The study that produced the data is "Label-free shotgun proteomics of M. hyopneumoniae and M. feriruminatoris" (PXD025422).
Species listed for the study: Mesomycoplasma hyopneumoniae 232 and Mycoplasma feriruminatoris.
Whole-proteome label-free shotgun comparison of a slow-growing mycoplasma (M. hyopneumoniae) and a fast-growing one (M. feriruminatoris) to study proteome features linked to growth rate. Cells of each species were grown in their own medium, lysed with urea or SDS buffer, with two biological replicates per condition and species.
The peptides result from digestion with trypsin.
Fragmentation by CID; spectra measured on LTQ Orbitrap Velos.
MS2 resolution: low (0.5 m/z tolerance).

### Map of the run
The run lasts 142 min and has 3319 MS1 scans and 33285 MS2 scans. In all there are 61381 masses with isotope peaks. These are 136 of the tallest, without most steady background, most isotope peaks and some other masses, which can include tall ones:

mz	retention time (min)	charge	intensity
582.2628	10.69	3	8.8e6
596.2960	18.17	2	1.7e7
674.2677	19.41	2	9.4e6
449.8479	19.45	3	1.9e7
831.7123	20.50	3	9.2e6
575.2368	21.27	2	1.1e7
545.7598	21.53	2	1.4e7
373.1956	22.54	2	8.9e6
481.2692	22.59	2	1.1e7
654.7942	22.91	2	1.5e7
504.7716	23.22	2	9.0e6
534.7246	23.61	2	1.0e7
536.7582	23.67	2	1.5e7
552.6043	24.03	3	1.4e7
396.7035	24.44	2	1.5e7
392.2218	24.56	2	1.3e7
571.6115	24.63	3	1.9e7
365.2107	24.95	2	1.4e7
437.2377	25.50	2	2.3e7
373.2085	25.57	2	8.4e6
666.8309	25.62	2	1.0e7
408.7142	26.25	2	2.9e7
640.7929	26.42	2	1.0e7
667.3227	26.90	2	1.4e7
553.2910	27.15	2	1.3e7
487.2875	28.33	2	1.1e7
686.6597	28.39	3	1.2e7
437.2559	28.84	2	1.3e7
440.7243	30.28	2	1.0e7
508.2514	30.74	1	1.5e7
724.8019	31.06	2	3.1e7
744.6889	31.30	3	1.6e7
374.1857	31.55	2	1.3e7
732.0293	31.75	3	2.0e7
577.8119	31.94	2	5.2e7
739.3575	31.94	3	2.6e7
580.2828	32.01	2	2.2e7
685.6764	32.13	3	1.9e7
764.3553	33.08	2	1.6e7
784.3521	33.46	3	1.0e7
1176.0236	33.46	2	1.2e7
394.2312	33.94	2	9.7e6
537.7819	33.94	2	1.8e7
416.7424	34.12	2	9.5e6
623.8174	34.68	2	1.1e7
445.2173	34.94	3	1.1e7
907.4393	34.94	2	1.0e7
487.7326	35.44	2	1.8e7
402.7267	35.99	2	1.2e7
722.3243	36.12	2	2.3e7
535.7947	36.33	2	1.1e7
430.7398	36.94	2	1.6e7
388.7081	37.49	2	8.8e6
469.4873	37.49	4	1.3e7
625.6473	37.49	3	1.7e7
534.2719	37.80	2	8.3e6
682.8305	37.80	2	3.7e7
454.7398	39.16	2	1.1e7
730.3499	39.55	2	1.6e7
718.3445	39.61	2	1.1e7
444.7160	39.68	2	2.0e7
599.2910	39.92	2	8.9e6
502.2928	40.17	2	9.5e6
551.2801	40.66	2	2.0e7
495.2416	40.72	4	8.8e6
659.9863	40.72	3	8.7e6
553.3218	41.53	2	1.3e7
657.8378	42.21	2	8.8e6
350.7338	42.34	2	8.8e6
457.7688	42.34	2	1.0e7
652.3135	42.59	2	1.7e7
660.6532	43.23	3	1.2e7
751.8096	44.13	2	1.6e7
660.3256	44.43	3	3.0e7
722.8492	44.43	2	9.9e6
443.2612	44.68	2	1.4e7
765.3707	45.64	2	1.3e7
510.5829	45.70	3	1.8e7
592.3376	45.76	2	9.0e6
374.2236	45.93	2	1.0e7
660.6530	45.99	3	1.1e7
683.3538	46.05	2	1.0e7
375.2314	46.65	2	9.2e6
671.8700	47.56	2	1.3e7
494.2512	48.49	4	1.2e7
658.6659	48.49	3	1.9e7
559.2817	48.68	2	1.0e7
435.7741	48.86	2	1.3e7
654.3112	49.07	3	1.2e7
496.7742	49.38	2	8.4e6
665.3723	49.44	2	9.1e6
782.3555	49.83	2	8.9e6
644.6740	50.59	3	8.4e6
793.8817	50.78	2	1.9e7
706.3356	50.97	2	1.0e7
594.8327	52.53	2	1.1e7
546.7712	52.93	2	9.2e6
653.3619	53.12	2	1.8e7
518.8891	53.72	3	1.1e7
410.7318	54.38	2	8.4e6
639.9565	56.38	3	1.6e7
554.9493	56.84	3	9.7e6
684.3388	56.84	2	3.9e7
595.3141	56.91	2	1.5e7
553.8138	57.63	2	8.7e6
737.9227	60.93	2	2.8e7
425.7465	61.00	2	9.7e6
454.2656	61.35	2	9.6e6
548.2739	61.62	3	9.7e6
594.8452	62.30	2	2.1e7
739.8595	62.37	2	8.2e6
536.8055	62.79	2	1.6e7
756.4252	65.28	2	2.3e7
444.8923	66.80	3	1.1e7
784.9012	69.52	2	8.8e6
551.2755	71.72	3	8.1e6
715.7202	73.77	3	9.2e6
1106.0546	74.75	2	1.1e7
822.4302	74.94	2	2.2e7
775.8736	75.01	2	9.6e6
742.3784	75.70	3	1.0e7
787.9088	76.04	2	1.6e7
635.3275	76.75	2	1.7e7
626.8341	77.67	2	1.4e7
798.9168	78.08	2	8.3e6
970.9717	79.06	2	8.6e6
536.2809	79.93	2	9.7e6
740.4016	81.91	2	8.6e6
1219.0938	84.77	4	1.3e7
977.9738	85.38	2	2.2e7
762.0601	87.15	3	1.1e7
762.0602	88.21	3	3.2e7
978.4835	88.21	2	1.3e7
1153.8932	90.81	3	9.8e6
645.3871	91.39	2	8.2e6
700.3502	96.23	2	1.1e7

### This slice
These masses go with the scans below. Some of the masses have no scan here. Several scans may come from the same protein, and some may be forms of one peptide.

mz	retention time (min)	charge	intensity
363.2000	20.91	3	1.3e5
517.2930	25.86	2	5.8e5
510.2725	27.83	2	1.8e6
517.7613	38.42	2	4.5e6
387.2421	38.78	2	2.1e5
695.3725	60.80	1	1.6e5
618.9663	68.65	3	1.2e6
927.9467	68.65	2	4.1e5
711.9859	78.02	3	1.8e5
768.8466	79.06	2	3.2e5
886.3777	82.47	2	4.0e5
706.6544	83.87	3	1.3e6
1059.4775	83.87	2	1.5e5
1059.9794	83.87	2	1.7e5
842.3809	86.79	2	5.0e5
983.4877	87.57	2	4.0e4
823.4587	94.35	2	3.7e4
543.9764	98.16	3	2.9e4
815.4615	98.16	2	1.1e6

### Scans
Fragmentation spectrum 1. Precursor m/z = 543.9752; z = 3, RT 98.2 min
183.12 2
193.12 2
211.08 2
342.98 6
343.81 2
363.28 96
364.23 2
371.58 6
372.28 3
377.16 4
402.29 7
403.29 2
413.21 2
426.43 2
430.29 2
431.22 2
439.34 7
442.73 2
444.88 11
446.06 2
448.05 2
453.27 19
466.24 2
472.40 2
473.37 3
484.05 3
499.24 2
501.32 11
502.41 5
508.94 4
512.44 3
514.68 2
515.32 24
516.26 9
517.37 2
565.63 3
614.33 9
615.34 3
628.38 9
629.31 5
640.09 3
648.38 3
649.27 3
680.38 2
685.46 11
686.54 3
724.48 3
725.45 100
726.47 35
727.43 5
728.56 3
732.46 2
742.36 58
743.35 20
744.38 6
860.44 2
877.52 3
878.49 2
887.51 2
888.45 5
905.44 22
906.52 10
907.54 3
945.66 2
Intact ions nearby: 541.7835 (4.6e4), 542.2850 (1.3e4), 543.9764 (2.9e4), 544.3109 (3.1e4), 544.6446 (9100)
Candidate peptides:
1. MQAGILAGYPLINLR (confidence 99%)
Protein: Elongation factor G (fusA, Q601W8, Mesomycoplasma hyopneumoniae)
Marked peaks: 402.29 (y3) | 515.32 (y4) | 628.38 (y5) | 725.45 (y6) | 444.88 (y7++) | 945.66 (y8) | 508.94 (y9++) | 501.32 (b5) | 614.33 (b6) | 685.46 (b7) | 742.36 (b8) | 905.44 (b9) | 453.27 (b9++) | 403.29 (y3 isotope) | 516.26 (y4 isotope) | 615.34 (b6 isotope) | 629.31 (y5 isotope) | 686.54 (b7 isotope) | 726.47 (y6 isotope) | 743.35 (b8 isotope) | 906.52 (b9 isotope)

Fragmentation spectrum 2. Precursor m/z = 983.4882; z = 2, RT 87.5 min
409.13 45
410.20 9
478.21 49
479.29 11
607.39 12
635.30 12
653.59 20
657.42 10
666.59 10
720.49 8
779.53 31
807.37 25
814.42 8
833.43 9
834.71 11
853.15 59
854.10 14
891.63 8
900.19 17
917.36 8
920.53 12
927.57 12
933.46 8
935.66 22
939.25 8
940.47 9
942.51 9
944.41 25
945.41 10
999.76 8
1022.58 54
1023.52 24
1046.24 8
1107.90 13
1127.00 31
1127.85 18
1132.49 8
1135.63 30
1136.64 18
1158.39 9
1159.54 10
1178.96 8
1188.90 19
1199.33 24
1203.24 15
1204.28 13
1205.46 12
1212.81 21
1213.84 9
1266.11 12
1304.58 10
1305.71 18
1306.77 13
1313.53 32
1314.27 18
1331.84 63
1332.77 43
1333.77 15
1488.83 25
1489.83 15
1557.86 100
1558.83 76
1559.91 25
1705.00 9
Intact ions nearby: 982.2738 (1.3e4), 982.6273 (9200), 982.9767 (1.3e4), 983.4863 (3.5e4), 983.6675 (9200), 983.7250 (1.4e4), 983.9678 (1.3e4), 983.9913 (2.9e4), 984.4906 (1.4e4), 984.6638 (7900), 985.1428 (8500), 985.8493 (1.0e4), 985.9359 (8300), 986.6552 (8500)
Candidate peptides:
1. M[Oxidation]NFPEPVISQSLEPFSK (confidence 99%)
Protein: Elongation factor G (fusA, Q601W8, Mesomycoplasma hyopneumoniae)
Marked peaks: 478.21 (y4) | 607.39 (y5) | 720.49 (y6) | 807.37 (y7) | 935.66 (y8) | 1022.58 (y9) | 1135.63 (y10) | 1331.84 (y12) | 666.59 (y12++) | 1557.86 (y14) | 779.53 (y14++) | 1705.00 (y15) | 853.15 (y15++) | 409.13 (b3) | 635.30 (b5) | 944.41 (b8) | 1159.54 (b10) | 1488.83 (b13) | 917.36 (y8-H2O) | 814.42 (b7-NH3) | 927.57 (b8-NH3) | 410.20 (b3 isotope) | 479.29 (y4 isotope) | 945.41 (b8 isotope) | 1023.52 (y9 isotope) | 1136.64 (y10 isotope) | 1332.77 (y12 isotope) | 1489.83 (b13 isotope) | 1558.83 (y14 isotope)

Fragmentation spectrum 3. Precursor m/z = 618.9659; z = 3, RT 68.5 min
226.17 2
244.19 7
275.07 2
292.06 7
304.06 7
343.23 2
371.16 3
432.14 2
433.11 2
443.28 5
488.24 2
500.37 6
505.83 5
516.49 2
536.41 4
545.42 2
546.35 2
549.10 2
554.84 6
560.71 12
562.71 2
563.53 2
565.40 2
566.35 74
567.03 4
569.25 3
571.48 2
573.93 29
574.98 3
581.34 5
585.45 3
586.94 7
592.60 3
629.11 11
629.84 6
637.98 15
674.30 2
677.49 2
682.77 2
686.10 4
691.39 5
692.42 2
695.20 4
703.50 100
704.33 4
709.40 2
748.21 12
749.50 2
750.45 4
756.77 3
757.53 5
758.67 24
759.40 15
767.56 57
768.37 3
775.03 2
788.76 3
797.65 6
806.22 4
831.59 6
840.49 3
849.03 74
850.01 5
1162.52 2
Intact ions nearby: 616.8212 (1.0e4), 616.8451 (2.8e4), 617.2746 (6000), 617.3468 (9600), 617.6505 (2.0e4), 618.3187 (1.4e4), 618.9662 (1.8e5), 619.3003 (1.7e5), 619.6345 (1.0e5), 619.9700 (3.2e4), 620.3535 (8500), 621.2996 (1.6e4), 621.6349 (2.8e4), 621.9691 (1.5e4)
Candidate peptides:
1. GTYQMQFNHYEIVPK (confidence 99%)
Protein: Elongation factor G (fusA, Q601W8, Mesomycoplasma hyopneumoniae)
Marked peaks: 244.19 (y2) | 585.45 (y5) | 443.28 (y7++) | 500.37 (y8++) | 573.93 (y9++) | 637.98 (y10++) | 703.50 (y11++) | 767.56 (y12++) | 849.03 (y13++) | 566.35 (y13+++) | 581.34 (b5) | 756.77 (b12++) | 629.11 (y10-H2O++) | 758.67 (y12-H2O++) | 304.06 (b3-H2O) | 432.14 (b4-H2O) | 560.71 (y13-H2O+++ or y13-NH3+++) | 748.21 (y6 or b12-H2O++)

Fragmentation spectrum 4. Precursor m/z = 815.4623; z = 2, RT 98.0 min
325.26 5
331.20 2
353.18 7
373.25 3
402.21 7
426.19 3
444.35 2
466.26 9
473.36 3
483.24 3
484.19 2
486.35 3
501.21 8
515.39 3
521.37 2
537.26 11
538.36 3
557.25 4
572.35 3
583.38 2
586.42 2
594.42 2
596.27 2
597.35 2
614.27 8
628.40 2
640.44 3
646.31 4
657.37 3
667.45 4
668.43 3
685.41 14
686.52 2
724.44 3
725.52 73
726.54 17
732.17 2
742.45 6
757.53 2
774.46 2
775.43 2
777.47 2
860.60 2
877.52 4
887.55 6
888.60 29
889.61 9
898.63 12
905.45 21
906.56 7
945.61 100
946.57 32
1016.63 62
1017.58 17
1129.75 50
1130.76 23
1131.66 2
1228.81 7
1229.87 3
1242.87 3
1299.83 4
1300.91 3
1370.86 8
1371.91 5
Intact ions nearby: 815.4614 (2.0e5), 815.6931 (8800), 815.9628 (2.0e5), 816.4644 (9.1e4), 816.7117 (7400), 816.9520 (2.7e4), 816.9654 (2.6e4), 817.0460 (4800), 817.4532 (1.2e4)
The same neutral mass as scan 1, at another charge and at about the same time. Shared peaks include that scan's b7, b8, b9, y3, y4, y5, y6 and y8.
Candidate peptides:
1. MQAGILAGYPLINLR (confidence 99%)
Protein: Elongation factor G (fusA, Q601W8, Mesomycoplasma hyopneumoniae)
Marked peaks: 402.21 (y3) | 515.39 (y4) | 628.40 (y5) | 725.52 (y6) | 888.60 (y7) | 945.61 (y8) | 1016.63 (y9) | 1129.75 (y10) | 1242.87 (y11) | 1299.83 (y12) | 1370.86 (y13) | 331.20 (b3) | 501.21 (b5) | 614.27 (b6) | 685.41 (b7) | 742.45 (b8) | 905.45 (b9) | 1228.81 (b12) | 483.24 (b5-H2O) | 596.27 (b6-H2O) | 597.35 (b6-NH3) | 667.45 (b7-H2O) | 724.44 (b8-H2O) | 887.55 (b9-H2O) | 586.42 (a6) | 657.37 (a7) | 877.52 (a9) | 686.52 (b7 isotope) | 726.54 (y6 isotope) | 889.61 (y7 isotope) | 906.56 (b9 isotope) | 946.57 (y8 isotope) | 1017.58 (y9 isotope) | 1130.76 (y10 isotope) | 1229.87 (b12 isotope) | 1300.91 (y12 isotope) | 1371.91 (y13 isotope)

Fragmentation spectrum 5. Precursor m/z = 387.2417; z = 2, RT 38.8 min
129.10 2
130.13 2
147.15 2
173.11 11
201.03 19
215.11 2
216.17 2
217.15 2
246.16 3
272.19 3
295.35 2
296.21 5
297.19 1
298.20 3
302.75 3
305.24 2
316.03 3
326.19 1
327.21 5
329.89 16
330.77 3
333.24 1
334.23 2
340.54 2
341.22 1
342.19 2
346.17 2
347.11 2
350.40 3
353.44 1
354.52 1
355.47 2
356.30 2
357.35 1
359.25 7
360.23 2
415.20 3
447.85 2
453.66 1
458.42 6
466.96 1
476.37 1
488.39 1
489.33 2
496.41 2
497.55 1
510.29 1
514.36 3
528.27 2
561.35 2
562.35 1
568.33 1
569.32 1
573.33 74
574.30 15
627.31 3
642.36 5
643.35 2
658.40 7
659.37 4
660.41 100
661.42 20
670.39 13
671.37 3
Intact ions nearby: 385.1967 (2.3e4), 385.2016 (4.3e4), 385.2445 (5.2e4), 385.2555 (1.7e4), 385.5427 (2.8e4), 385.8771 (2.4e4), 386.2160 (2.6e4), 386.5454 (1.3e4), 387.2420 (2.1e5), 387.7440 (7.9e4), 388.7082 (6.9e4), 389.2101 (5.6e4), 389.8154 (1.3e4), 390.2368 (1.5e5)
Candidate peptides:
1. ISDVIVK (confidence 99%)
Protein: Elongation factor G (fusA, Q601W8, Mesomycoplasma hyopneumoniae)
Marked peaks: 147.15 (y1) | 246.16 (y2) | 359.25 (y3) | 458.42 (y4) | 573.33 (y5) | 660.41 (y6) | 201.03 (b2) | 316.03 (b3) | 415.20 (b4) | 528.27 (b5) | 627.31 (b6) | 642.36 (y6-H2O) | 298.20 (b3-H2O) | 173.11 (a2) | 360.23 (y3 isotope) | 574.30 (y5 isotope) | 661.42 (y6 isotope)

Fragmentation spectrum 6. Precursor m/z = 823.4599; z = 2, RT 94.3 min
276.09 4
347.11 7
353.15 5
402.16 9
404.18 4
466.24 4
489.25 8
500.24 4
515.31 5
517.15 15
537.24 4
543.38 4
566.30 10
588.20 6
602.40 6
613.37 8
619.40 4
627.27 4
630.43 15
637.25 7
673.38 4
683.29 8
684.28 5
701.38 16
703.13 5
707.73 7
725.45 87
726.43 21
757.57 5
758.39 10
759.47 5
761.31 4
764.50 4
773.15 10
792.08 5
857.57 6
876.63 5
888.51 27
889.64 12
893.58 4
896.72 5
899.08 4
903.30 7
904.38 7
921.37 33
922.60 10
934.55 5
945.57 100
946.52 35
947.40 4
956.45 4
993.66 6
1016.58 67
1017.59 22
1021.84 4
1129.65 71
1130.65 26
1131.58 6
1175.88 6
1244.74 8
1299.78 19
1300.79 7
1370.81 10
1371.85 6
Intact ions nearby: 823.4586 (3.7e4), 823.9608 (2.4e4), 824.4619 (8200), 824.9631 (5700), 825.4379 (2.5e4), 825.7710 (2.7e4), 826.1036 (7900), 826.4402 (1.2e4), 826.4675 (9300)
Against scan 4, this peptide measures about 16.00 Da heavier. Recurring here: that scan's y4, y6, y7, y8, y9, y10, y12 and y13. Moved by the same mass: that scan's b3 to 347.11, b5 to 517.15, b6 to 630.43, b7 to 701.38, b8 to 758.39.
Candidate peptides:
1. M[Oxidation]QAGILAGYPLINLR (confidence 99%)
Protein: Elongation factor G (fusA, Q601W8, Mesomycoplasma hyopneumoniae)
Marked peaks: 402.16 (y3) | 515.31 (y4) | 725.45 (y6) | 888.51 (y7) | 945.57 (y8) | 1016.58 (y9) | 1129.65 (y10) | 1299.78 (y12) | 1370.81 (y13) | 276.09 (b2) | 347.11 (b3) | 404.18 (b4) | 517.15 (b5) | 630.43 (b6) | 701.38 (b7) | 758.39 (b8) | 921.37 (b9) | 1131.58 (b11) | 1244.74 (b12) | 500.24 (b5-NH3) | 613.37 (b6-NH3) | 683.29 (b7-H2O) | 489.25 (a5) | 602.40 (a6) | 673.38 (a7) | 726.43 (y6 isotope) | 759.47 (b8 isotope) | 889.64 (y7 isotope) | 946.52 (y8 isotope) | 1017.59 (y9 isotope) | 1130.65 (y10 isotope) | 1300.79 (y12 isotope) | 1371.85 (y13 isotope)

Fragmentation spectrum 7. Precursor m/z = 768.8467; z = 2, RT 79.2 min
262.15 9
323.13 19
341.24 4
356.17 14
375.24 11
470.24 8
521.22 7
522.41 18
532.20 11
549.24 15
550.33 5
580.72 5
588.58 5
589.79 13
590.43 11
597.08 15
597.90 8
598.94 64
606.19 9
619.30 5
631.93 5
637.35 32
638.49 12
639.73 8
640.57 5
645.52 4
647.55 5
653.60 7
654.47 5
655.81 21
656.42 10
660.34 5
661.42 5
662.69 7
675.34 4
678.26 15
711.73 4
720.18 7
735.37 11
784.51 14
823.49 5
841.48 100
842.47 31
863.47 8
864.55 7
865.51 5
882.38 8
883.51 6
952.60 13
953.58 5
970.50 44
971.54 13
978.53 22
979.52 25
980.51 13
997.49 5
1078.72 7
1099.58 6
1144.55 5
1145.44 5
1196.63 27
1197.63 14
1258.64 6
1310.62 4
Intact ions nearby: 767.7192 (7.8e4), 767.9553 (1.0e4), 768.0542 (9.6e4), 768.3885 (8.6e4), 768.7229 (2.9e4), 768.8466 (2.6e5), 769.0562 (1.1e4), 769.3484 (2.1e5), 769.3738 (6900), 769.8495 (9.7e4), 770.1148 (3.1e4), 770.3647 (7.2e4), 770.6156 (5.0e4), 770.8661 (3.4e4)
Candidate peptides:
1. EPNPEEGFDFIDK (confidence 99%)
Protein: Elongation factor G (fusA, Q601W8, Mesomycoplasma hyopneumoniae)
Marked peaks: 262.15 (y2) | 375.24 (y3) | 522.41 (y4) | 637.35 (y5) | 784.51 (y6) | 841.48 (y7) | 970.50 (y8) | 1099.58 (y9) | 1196.63 (y10) | 598.94 (y10++) | 1310.62 (y11) | 655.81 (y11++) | 341.24 (b3) | 619.30 (y5-H2O) | 823.49 (y7-H2O) | 952.60 (y8-H2O) | 589.79 (y10-H2O++) | 323.13 (b3-H2O) | 549.24 (b5-H2O) | 678.26 (b6-H2O) | 735.37 (b7-H2O) | 882.38 (b8-H2O) | 997.49 (b9-H2O) | 1144.55 (b10-H2O) | 1258.64 (b11-NH3) | 638.49 (y5 isotope) | 842.47 (y7 isotope) | 971.54 (y8 isotope) | 1197.63 (y10 isotope)

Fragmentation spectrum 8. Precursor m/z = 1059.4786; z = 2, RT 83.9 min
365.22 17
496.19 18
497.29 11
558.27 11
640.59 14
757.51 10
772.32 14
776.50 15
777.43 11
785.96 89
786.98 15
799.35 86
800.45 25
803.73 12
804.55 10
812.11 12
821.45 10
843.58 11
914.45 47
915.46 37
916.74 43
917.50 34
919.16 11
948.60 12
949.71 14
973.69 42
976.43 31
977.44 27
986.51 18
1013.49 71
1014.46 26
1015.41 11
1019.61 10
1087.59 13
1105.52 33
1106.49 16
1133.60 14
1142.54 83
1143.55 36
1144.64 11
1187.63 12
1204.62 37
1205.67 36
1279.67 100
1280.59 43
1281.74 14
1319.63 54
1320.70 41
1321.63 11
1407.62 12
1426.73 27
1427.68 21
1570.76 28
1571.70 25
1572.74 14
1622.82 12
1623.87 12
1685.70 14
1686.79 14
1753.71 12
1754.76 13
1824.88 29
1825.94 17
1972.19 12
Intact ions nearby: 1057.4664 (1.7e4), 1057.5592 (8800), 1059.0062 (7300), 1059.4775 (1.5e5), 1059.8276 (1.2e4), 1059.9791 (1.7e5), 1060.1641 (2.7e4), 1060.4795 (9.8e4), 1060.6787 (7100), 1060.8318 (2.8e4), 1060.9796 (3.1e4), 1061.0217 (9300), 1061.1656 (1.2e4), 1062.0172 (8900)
Candidate peptides:
1. ATLFDGSFHEVDSSEMAFK (confidence 99%)
Protein: Elongation factor G (fusA, Q601W8, Mesomycoplasma hyopneumoniae)
Marked peaks: 365.22 (y3) | 496.19 (y4) | 799.35 (y7) | 914.45 (y8) | 1013.49 (y9) | 1142.54 (y10) | 1279.67 (y11) | 640.59 (y11++) | 1426.73 (y12) | 757.51 (y13++) | 1570.76 (y14) | 785.96 (y14++) | 1685.70 (y15) | 843.58 (y15++) | 916.74 (y16++) | 973.69 (y17++) | 976.43 (b9) | 1105.52 (b10) | 1204.62 (b11) | 1319.63 (b12) | 1622.82 (b15) | 812.11 (b15++) | 1753.71 (b16) | 1824.88 (b17) | 986.51 (b18++) | 821.45 (b8-H2O) | 1087.59 (b10-H2O) | 800.45 (y7 isotope) | 1014.46 (y9 isotope) | 1106.49 (b10 isotope) | 1143.55 (y10 isotope) | 1205.67 (b11 isotope) | 1280.59 (y11 isotope) | 1320.70 (b12 isotope) | 1427.68 (y12 isotope) | 1571.70 (y14 isotope) | 1623.87 (b15 isotope) | 1686.79 (y15 isotope) | 1754.76 (b16 isotope) | 1825.94 (b17 isotope)

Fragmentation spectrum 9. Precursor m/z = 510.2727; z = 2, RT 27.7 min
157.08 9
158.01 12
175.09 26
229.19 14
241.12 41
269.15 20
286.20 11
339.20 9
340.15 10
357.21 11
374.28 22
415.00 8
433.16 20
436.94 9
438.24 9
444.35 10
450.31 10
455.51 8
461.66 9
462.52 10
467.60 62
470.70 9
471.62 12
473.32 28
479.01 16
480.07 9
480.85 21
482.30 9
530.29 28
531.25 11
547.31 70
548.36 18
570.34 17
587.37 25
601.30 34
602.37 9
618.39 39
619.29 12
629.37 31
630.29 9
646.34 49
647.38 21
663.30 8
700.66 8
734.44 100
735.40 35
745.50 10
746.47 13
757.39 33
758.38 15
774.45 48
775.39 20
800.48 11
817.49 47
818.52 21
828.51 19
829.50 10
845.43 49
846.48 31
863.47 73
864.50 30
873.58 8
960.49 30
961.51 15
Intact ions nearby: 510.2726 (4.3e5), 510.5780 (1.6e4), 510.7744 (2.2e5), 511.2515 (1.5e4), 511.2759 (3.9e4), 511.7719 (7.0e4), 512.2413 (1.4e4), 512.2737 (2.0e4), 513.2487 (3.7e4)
Candidate peptides:
1. REFNVQAR (confidence 99%)
Protein: Elongation factor G (fusA, Q601W8, Mesomycoplasma hyopneumoniae)
Marked peaks: 175.09 (y1) | 374.28 (y3) | 473.32 (y4) | 587.37 (y5) | 734.44 (y6) | 863.47 (y7) | 286.20 (b2) | 433.16 (b3) | 547.31 (b4) | 646.34 (b5) | 774.45 (b6) | 845.43 (b7) | 157.08 (y1-H2O) | 229.19 (y2-NH3) | 357.21 (y3-NH3) | 570.34 (y5-NH3) | 269.15 (b2-NH3) | 530.29 (b4-NH3) | 629.37 (b5-NH3) | 757.39 (b6-NH3) | 828.51 (b7-NH3) | 746.47 (a6) | 531.25 (b4-NH3 isotope) | 548.36 (b4 isotope) | 630.29 (b5-NH3 isotope) | 647.38 (b5 isotope) | 735.40 (y6 isotope) | 758.38 (b6-NH3 isotope) | 775.39 (b6 isotope) | 829.50 (b7-NH3 isotope) | 846.48 (b7 isotope) | 864.50 (y7 isotope)

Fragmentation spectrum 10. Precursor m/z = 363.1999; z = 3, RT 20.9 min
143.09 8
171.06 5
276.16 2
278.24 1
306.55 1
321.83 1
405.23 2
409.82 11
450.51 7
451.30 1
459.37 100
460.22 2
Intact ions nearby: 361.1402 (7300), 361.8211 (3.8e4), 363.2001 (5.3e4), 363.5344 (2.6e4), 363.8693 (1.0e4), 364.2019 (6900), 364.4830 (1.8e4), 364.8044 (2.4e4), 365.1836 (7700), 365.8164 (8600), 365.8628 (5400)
Candidate peptides:
1. GLVREQETR (confidence 99%)
Protein: Elongation factor G (fusA, Q601W8, Mesomycoplasma hyopneumoniae)
Marked peaks: 409.82 (y6++) | 459.37 (y7++) | 171.06 (b2) | 450.51 (y7-H2O++) | 143.09 (a2)

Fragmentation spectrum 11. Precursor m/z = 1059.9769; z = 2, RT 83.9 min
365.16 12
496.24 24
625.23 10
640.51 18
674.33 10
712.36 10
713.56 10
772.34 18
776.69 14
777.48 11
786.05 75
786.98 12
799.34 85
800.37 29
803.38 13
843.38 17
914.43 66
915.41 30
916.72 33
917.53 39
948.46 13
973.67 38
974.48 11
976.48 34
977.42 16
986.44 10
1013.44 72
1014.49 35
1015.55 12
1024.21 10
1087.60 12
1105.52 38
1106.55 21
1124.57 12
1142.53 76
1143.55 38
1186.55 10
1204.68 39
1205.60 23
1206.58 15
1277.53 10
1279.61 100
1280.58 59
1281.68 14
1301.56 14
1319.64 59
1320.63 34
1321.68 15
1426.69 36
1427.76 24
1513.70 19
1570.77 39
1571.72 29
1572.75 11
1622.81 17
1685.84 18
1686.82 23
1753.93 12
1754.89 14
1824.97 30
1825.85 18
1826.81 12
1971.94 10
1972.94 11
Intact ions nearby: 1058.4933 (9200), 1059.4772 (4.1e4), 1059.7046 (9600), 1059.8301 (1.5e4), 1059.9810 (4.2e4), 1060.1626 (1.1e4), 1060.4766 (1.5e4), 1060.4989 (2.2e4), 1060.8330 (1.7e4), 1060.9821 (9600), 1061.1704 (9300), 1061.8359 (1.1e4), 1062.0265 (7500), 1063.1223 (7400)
Candidate peptides:
1. ATLFDGSFHEVDSSEMAFK picked at isotope +1 (confidence 99%)
Protein: Elongation factor G (fusA, Q601W8, Mesomycoplasma hyopneumoniae)
Marked peaks: 365.16 (y3) | 496.24 (y4) | 625.23 (y5) | 712.36 (y6) | 799.34 (y7) | 914.43 (y8) | 1013.44 (y9) | 1142.53 (y10) | 1279.61 (y11) | 640.51 (y11++) | 1426.69 (y12) | 1513.70 (y13) | 1570.77 (y14) | 786.05 (y14++) | 1685.84 (y15) | 843.38 (y15++) | 973.67 (y17++) | 1024.21 (y18++) | 976.48 (b9) | 1105.52 (b10) | 1204.68 (b11) | 1319.64 (b12) | 1622.81 (b15) | 1971.94 (b18) | 986.44 (b18++) | 1124.57 (y10-H2O) | 674.33 (b7-H2O) | 1087.60 (b10-H2O) | 1186.55 (b11-H2O) | 1301.56 (b12-H2O) | 948.46 (a9) | 800.37 (y7 isotope) | 915.41 (y8 isotope) | 977.42 (b9 isotope) | 1014.49 (y9 isotope) | 1106.55 (b10 isotope) | 1143.55 (y10 isotope) | 1205.60 (b11 isotope) | 1280.58 (y11 isotope) | 1320.63 (b12 isotope) | 1427.76 (y12 isotope) | 1571.72 (y14 isotope) | 1686.82 (y15 isotope) | 1972.94 (b18 isotope)

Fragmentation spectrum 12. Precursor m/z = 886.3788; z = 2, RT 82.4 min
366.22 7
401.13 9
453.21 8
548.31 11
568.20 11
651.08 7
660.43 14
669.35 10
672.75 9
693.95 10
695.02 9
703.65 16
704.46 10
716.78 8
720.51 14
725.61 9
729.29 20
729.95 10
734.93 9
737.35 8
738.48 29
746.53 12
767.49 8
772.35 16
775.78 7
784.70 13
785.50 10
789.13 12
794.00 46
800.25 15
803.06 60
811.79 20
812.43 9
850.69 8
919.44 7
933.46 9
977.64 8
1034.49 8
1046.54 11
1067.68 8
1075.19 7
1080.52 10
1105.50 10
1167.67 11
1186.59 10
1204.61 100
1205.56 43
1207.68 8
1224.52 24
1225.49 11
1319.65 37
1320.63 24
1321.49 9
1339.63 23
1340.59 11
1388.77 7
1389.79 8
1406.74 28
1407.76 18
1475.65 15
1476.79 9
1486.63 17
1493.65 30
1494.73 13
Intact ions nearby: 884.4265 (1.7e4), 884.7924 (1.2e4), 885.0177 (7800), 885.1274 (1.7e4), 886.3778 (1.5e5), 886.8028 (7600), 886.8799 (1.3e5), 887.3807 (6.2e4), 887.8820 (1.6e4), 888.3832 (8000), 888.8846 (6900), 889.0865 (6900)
Compared with scan 8, this peptide measures about 346.20 Da lighter. Shared peaks include scan 8's b10, b11 and b12. Shifted by that mass: scan 8's y7 to 453.21 (y4 here), y8 to 568.20 (y5 here), y11 to 933.46 (y8 here), y12 to 1080.52 (y9 here), y14 to 1224.52 (y11 here).
Candidate peptides:
1. ATLFDGSFHEVDSSEM (confidence 99%)
Protein: Elongation factor G (fusA, Q601W8, Mesomycoplasma hyopneumoniae)
Marked peaks: 366.22 (y3) | 453.21 (y4) | 568.20 (y5) | 933.46 (y8) | 1080.52 (y9) | 1224.52 (y11) | 1339.63 (y12) | 1486.63 (y13) | 548.31 (b5) | 1105.50 (b10) | 1204.61 (b11) | 1319.65 (b12) | 1406.74 (b13) | 1493.65 (b14) | 1186.59 (b11-H2O) | 1388.77 (b13-H2O) | 1475.65 (b14-H2O) | 803.06 (b15-H2O++) | 1205.56 (b11 isotope) | 1225.49 (y11 isotope) | 1320.63 (b12 isotope) | 1340.59 (y12 isotope) | 1407.76 (b13 isotope) | 1476.79 (b14-H2O isotope) | 1494.73 (b14 isotope)

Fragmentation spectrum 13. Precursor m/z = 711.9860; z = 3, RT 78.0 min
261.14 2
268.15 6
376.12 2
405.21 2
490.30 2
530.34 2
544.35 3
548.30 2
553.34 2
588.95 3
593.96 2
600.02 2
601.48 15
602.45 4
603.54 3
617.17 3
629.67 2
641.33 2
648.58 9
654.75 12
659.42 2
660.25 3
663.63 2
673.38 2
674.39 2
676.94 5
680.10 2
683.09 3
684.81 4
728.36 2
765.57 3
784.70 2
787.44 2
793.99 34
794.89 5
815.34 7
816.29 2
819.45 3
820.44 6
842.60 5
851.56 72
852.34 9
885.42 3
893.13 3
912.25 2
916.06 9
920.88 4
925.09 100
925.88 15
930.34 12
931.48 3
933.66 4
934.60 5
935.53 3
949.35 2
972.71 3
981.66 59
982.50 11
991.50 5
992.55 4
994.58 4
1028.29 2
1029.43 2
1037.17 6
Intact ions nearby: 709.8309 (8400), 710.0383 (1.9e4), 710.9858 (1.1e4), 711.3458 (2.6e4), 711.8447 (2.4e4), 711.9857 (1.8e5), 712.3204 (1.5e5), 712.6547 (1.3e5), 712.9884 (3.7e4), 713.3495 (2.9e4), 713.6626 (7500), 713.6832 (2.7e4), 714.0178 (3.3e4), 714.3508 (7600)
Compared with scan 8, this peptide measures about 15.99 Da heavier. Shifted by that mass, divided by the ion's charge: scan 8's b18++ to 994.58, y7 to 815.34, y8 to 930.34, y9 to 1029.43, y11++ to 648.58.
Candidate peptides:
1. ATLFDGSFHEVDSSEM[Oxidation]AFK (confidence 99%)
Protein: Elongation factor G (fusA, Q601W8, Mesomycoplasma hyopneumoniae)
Marked peaks: 641.33 (y5) | 815.34 (y7) | 930.34 (y8) | 1029.43 (y9) | 648.58 (y11++) | 765.57 (y13++) | 793.99 (y14++) | 851.56 (y15++) | 925.09 (y16++) | 981.66 (y17++) | 654.75 (y17+++) | 548.30 (b5) | 553.34 (b10++) | 660.25 (b12++) | 885.42 (b16++) | 920.88 (b17++) | 994.58 (b18++) | 916.06 (y16-H2O++) | 268.15 (b3-H2O) | 816.29 (y7 isotope) | 931.48 (y8 isotope)

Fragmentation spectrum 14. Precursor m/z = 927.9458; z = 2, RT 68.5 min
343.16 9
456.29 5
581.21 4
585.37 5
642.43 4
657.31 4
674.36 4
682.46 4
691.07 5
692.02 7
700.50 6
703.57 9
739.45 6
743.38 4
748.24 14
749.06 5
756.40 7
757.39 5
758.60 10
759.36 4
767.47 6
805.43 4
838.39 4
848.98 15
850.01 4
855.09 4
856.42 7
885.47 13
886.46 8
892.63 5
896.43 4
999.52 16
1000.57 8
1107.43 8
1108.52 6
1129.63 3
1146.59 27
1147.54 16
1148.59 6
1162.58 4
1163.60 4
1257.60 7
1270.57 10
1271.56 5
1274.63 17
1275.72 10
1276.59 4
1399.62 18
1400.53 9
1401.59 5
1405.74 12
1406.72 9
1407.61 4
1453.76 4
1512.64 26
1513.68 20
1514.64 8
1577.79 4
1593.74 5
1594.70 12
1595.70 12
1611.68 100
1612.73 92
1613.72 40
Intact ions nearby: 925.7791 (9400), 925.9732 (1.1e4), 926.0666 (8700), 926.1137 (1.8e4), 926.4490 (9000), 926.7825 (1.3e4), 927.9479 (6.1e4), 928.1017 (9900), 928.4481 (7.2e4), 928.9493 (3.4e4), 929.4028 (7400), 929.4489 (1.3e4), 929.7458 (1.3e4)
Same neutral mass as scan 3, in a different charge state and at about the same time. Recurring here: scan 3's b5, y5, y11++, y12++ and y13++.
Candidate peptides:
1. GTYQMQFNHYEIVPK (confidence 99%)
Protein: Elongation factor G (fusA, Q601W8, Mesomycoplasma hyopneumoniae)
Marked peaks: 343.16 (y3) | 456.29 (y4) | 585.37 (y5) | 885.47 (y7) | 999.52 (y8) | 1146.59 (y9) | 1274.63 (y10) | 1405.74 (y11) | 703.57 (y11++) | 767.47 (y12++) | 848.98 (y13++) | 581.21 (b5) | 856.42 (b7) | 1107.43 (b9) | 1270.57 (b10) | 1399.62 (b11) | 1512.64 (b12) | 1611.68 (b13) | 1129.63 (y9-NH3) | 1257.60 (y10-NH3) | 758.60 (y12-H2O++) | 838.39 (b7-H2O) | 1593.74 (b13-H2O) | 1594.70 (b13-NH3) | 886.46 (y7 isotope) | 1000.57 (y8 isotope) | 1108.52 (b9 isotope) | 1147.54 (y9 isotope) | 1271.56 (b10 isotope) | 1275.72 (y10 isotope) | 1400.53 (b11 isotope) | 1406.72 (y11 isotope) | 1513.68 (b12 isotope) | 1595.70 (b13-NH3 isotope) | 1612.73 (b13 isotope)

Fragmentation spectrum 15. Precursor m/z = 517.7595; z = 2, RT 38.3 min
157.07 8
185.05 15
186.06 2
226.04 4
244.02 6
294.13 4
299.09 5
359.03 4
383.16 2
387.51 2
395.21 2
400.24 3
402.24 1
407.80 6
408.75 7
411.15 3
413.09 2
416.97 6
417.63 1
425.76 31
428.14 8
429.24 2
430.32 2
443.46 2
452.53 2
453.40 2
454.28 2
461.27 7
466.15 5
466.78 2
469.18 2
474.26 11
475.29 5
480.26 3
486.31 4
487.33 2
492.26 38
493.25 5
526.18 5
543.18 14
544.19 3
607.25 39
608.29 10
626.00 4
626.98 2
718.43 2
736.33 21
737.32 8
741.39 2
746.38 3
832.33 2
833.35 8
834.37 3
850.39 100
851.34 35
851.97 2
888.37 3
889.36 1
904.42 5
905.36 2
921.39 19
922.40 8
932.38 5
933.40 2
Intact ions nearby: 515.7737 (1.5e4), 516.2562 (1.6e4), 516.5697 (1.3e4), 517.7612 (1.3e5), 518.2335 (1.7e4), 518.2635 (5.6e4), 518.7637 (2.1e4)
Candidate peptides:
1. LANEDPTFK (confidence 99%)
Protein: Elongation factor G (fusA, Q601W8, Mesomycoplasma hyopneumoniae)
Marked peaks: 294.13 (y2) | 395.21 (y3) | 492.26 (y4) | 607.25 (y5) | 736.33 (y6) | 850.39 (y7) | 425.76 (y7++) | 921.39 (y8) | 461.27 (y8++) | 185.05 (b2) | 299.09 (b3) | 428.14 (b4) | 543.18 (b5) | 888.37 (b8) | 474.26 (y4-H2O) | 833.35 (y7-NH3) | 904.42 (y8-NH3) | 411.15 (b4-NH3) | 526.18 (b5-NH3) | 157.07 (a2) | 400.24 (a4) | 429.24 (b4 isotope) | 493.25 (y4 isotope) | 544.19 (b5 isotope) | 608.29 (y5 isotope) | 737.32 (y6 isotope) | 834.37 (y7-NH3 isotope) | 851.34 (y7 isotope) | 889.36 (b8 isotope) | 905.36 (y8-NH3 isotope) | 922.40 (y8 isotope)

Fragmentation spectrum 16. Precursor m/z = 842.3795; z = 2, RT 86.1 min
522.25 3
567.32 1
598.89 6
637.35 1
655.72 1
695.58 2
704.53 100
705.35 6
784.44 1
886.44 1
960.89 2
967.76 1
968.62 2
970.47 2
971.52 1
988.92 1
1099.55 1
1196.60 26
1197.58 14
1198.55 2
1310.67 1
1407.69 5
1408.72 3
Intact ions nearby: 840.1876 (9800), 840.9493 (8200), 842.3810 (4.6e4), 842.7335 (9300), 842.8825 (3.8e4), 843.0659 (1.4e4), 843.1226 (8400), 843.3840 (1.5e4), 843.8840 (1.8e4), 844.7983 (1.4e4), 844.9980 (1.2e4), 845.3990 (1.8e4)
Against scan 7, this peptide measures about 147.07 Da heavier. Recurring here: that scan's y4, y5, y6, y10 and y10++.
Candidate peptides:
1. FEPNPEEGFDFIDK (confidence 99%)
Protein: Elongation factor G (fusA, Q601W8, Mesomycoplasma hyopneumoniae)
Marked peaks: 522.25 (y4) | 637.35 (y5) | 784.44 (y6) | 1196.60 (y10) | 598.89 (y10++) | 1407.69 (y12) | 704.53 (y12++) | 695.58 (y12-H2O++) | 567.32 (b5-H2O) | 1197.58 (y10 isotope) | 1408.72 (y12 isotope)

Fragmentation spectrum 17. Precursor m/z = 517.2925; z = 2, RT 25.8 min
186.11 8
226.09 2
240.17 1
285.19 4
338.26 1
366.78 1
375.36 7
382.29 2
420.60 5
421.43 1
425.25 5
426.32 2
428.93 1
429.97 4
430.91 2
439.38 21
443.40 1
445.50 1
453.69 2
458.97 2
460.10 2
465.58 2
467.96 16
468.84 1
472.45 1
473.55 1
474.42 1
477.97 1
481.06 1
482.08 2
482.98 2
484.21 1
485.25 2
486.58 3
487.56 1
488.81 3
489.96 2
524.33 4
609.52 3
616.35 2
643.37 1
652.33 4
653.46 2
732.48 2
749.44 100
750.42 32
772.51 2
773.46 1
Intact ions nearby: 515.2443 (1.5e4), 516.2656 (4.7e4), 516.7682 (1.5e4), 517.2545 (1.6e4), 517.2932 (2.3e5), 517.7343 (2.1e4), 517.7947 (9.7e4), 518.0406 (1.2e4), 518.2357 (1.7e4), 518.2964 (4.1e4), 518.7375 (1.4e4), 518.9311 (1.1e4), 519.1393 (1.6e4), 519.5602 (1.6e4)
Candidate peptides:
1. VGKPQVSYR (confidence 99%)
Protein: Elongation factor G (fusA, Q601W8, Mesomycoplasma hyopneumoniae)
Marked peaks: 425.25 (y3) | 524.33 (y4) | 652.33 (y5) | 749.44 (y6) | 375.36 (y6++) | 439.38 (y7++) | 467.96 (y8++) | 285.19 (b3) | 609.52 (b6) | 732.48 (y6-NH3) | 426.32 (y3 isotope) | 653.46 (y5 isotope) | 750.42 (y6 isotope)

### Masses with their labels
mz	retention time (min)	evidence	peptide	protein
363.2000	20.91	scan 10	GLVREQETR	fusA
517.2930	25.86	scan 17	VGKPQVSYR	fusA
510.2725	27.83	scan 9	REFNVQAR	fusA
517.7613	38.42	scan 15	LANEDPTFK	fusA
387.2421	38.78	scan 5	ISDVIVK	fusA
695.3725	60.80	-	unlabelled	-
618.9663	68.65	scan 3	GTYQMQFNHYEIVPK	fusA
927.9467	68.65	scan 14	GTYQMQFNHYEIVPK	fusA
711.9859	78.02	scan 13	ATLFDGSFHEVDSSEM[Oxidation]AFK	fusA
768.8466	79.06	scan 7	EPNPEEGFDFIDK	fusA
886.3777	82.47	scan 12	ATLFDGSFHEVDSSEM	fusA
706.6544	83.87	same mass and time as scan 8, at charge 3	ATLFDGSFHEVDSSEMAFK	fusA
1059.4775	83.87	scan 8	ATLFDGSFHEVDSSEMAFK	fusA
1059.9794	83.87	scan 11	ATLFDGSFHEVDSSEMAFK picked at isotope +1	fusA
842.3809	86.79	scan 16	FEPNPEEGFDFIDK	fusA
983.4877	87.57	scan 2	M[Oxidation]NFPEPVISQSLEPFSK	fusA
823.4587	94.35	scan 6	M[Oxidation]QAGILAGYPLINLR	fusA
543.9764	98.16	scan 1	MQAGILAGYPLINLR	fusA
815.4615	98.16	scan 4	MQAGILAGYPLINLR	fusA

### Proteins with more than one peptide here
- Scans 1, 2, 3, 4, 5, 6, 7, 8, 9, 10, 11, 12, 13, 14, 15, 16 and 17: 12 peptides of Elongation factor G (fusA, Q601W8, Mesomycoplasma hyopneumoniae). These scans cover residues 399-415, 428-436, 465-481, 511-524, 546-579, 625-633, 664-678 and 680-686 of its 694 residues.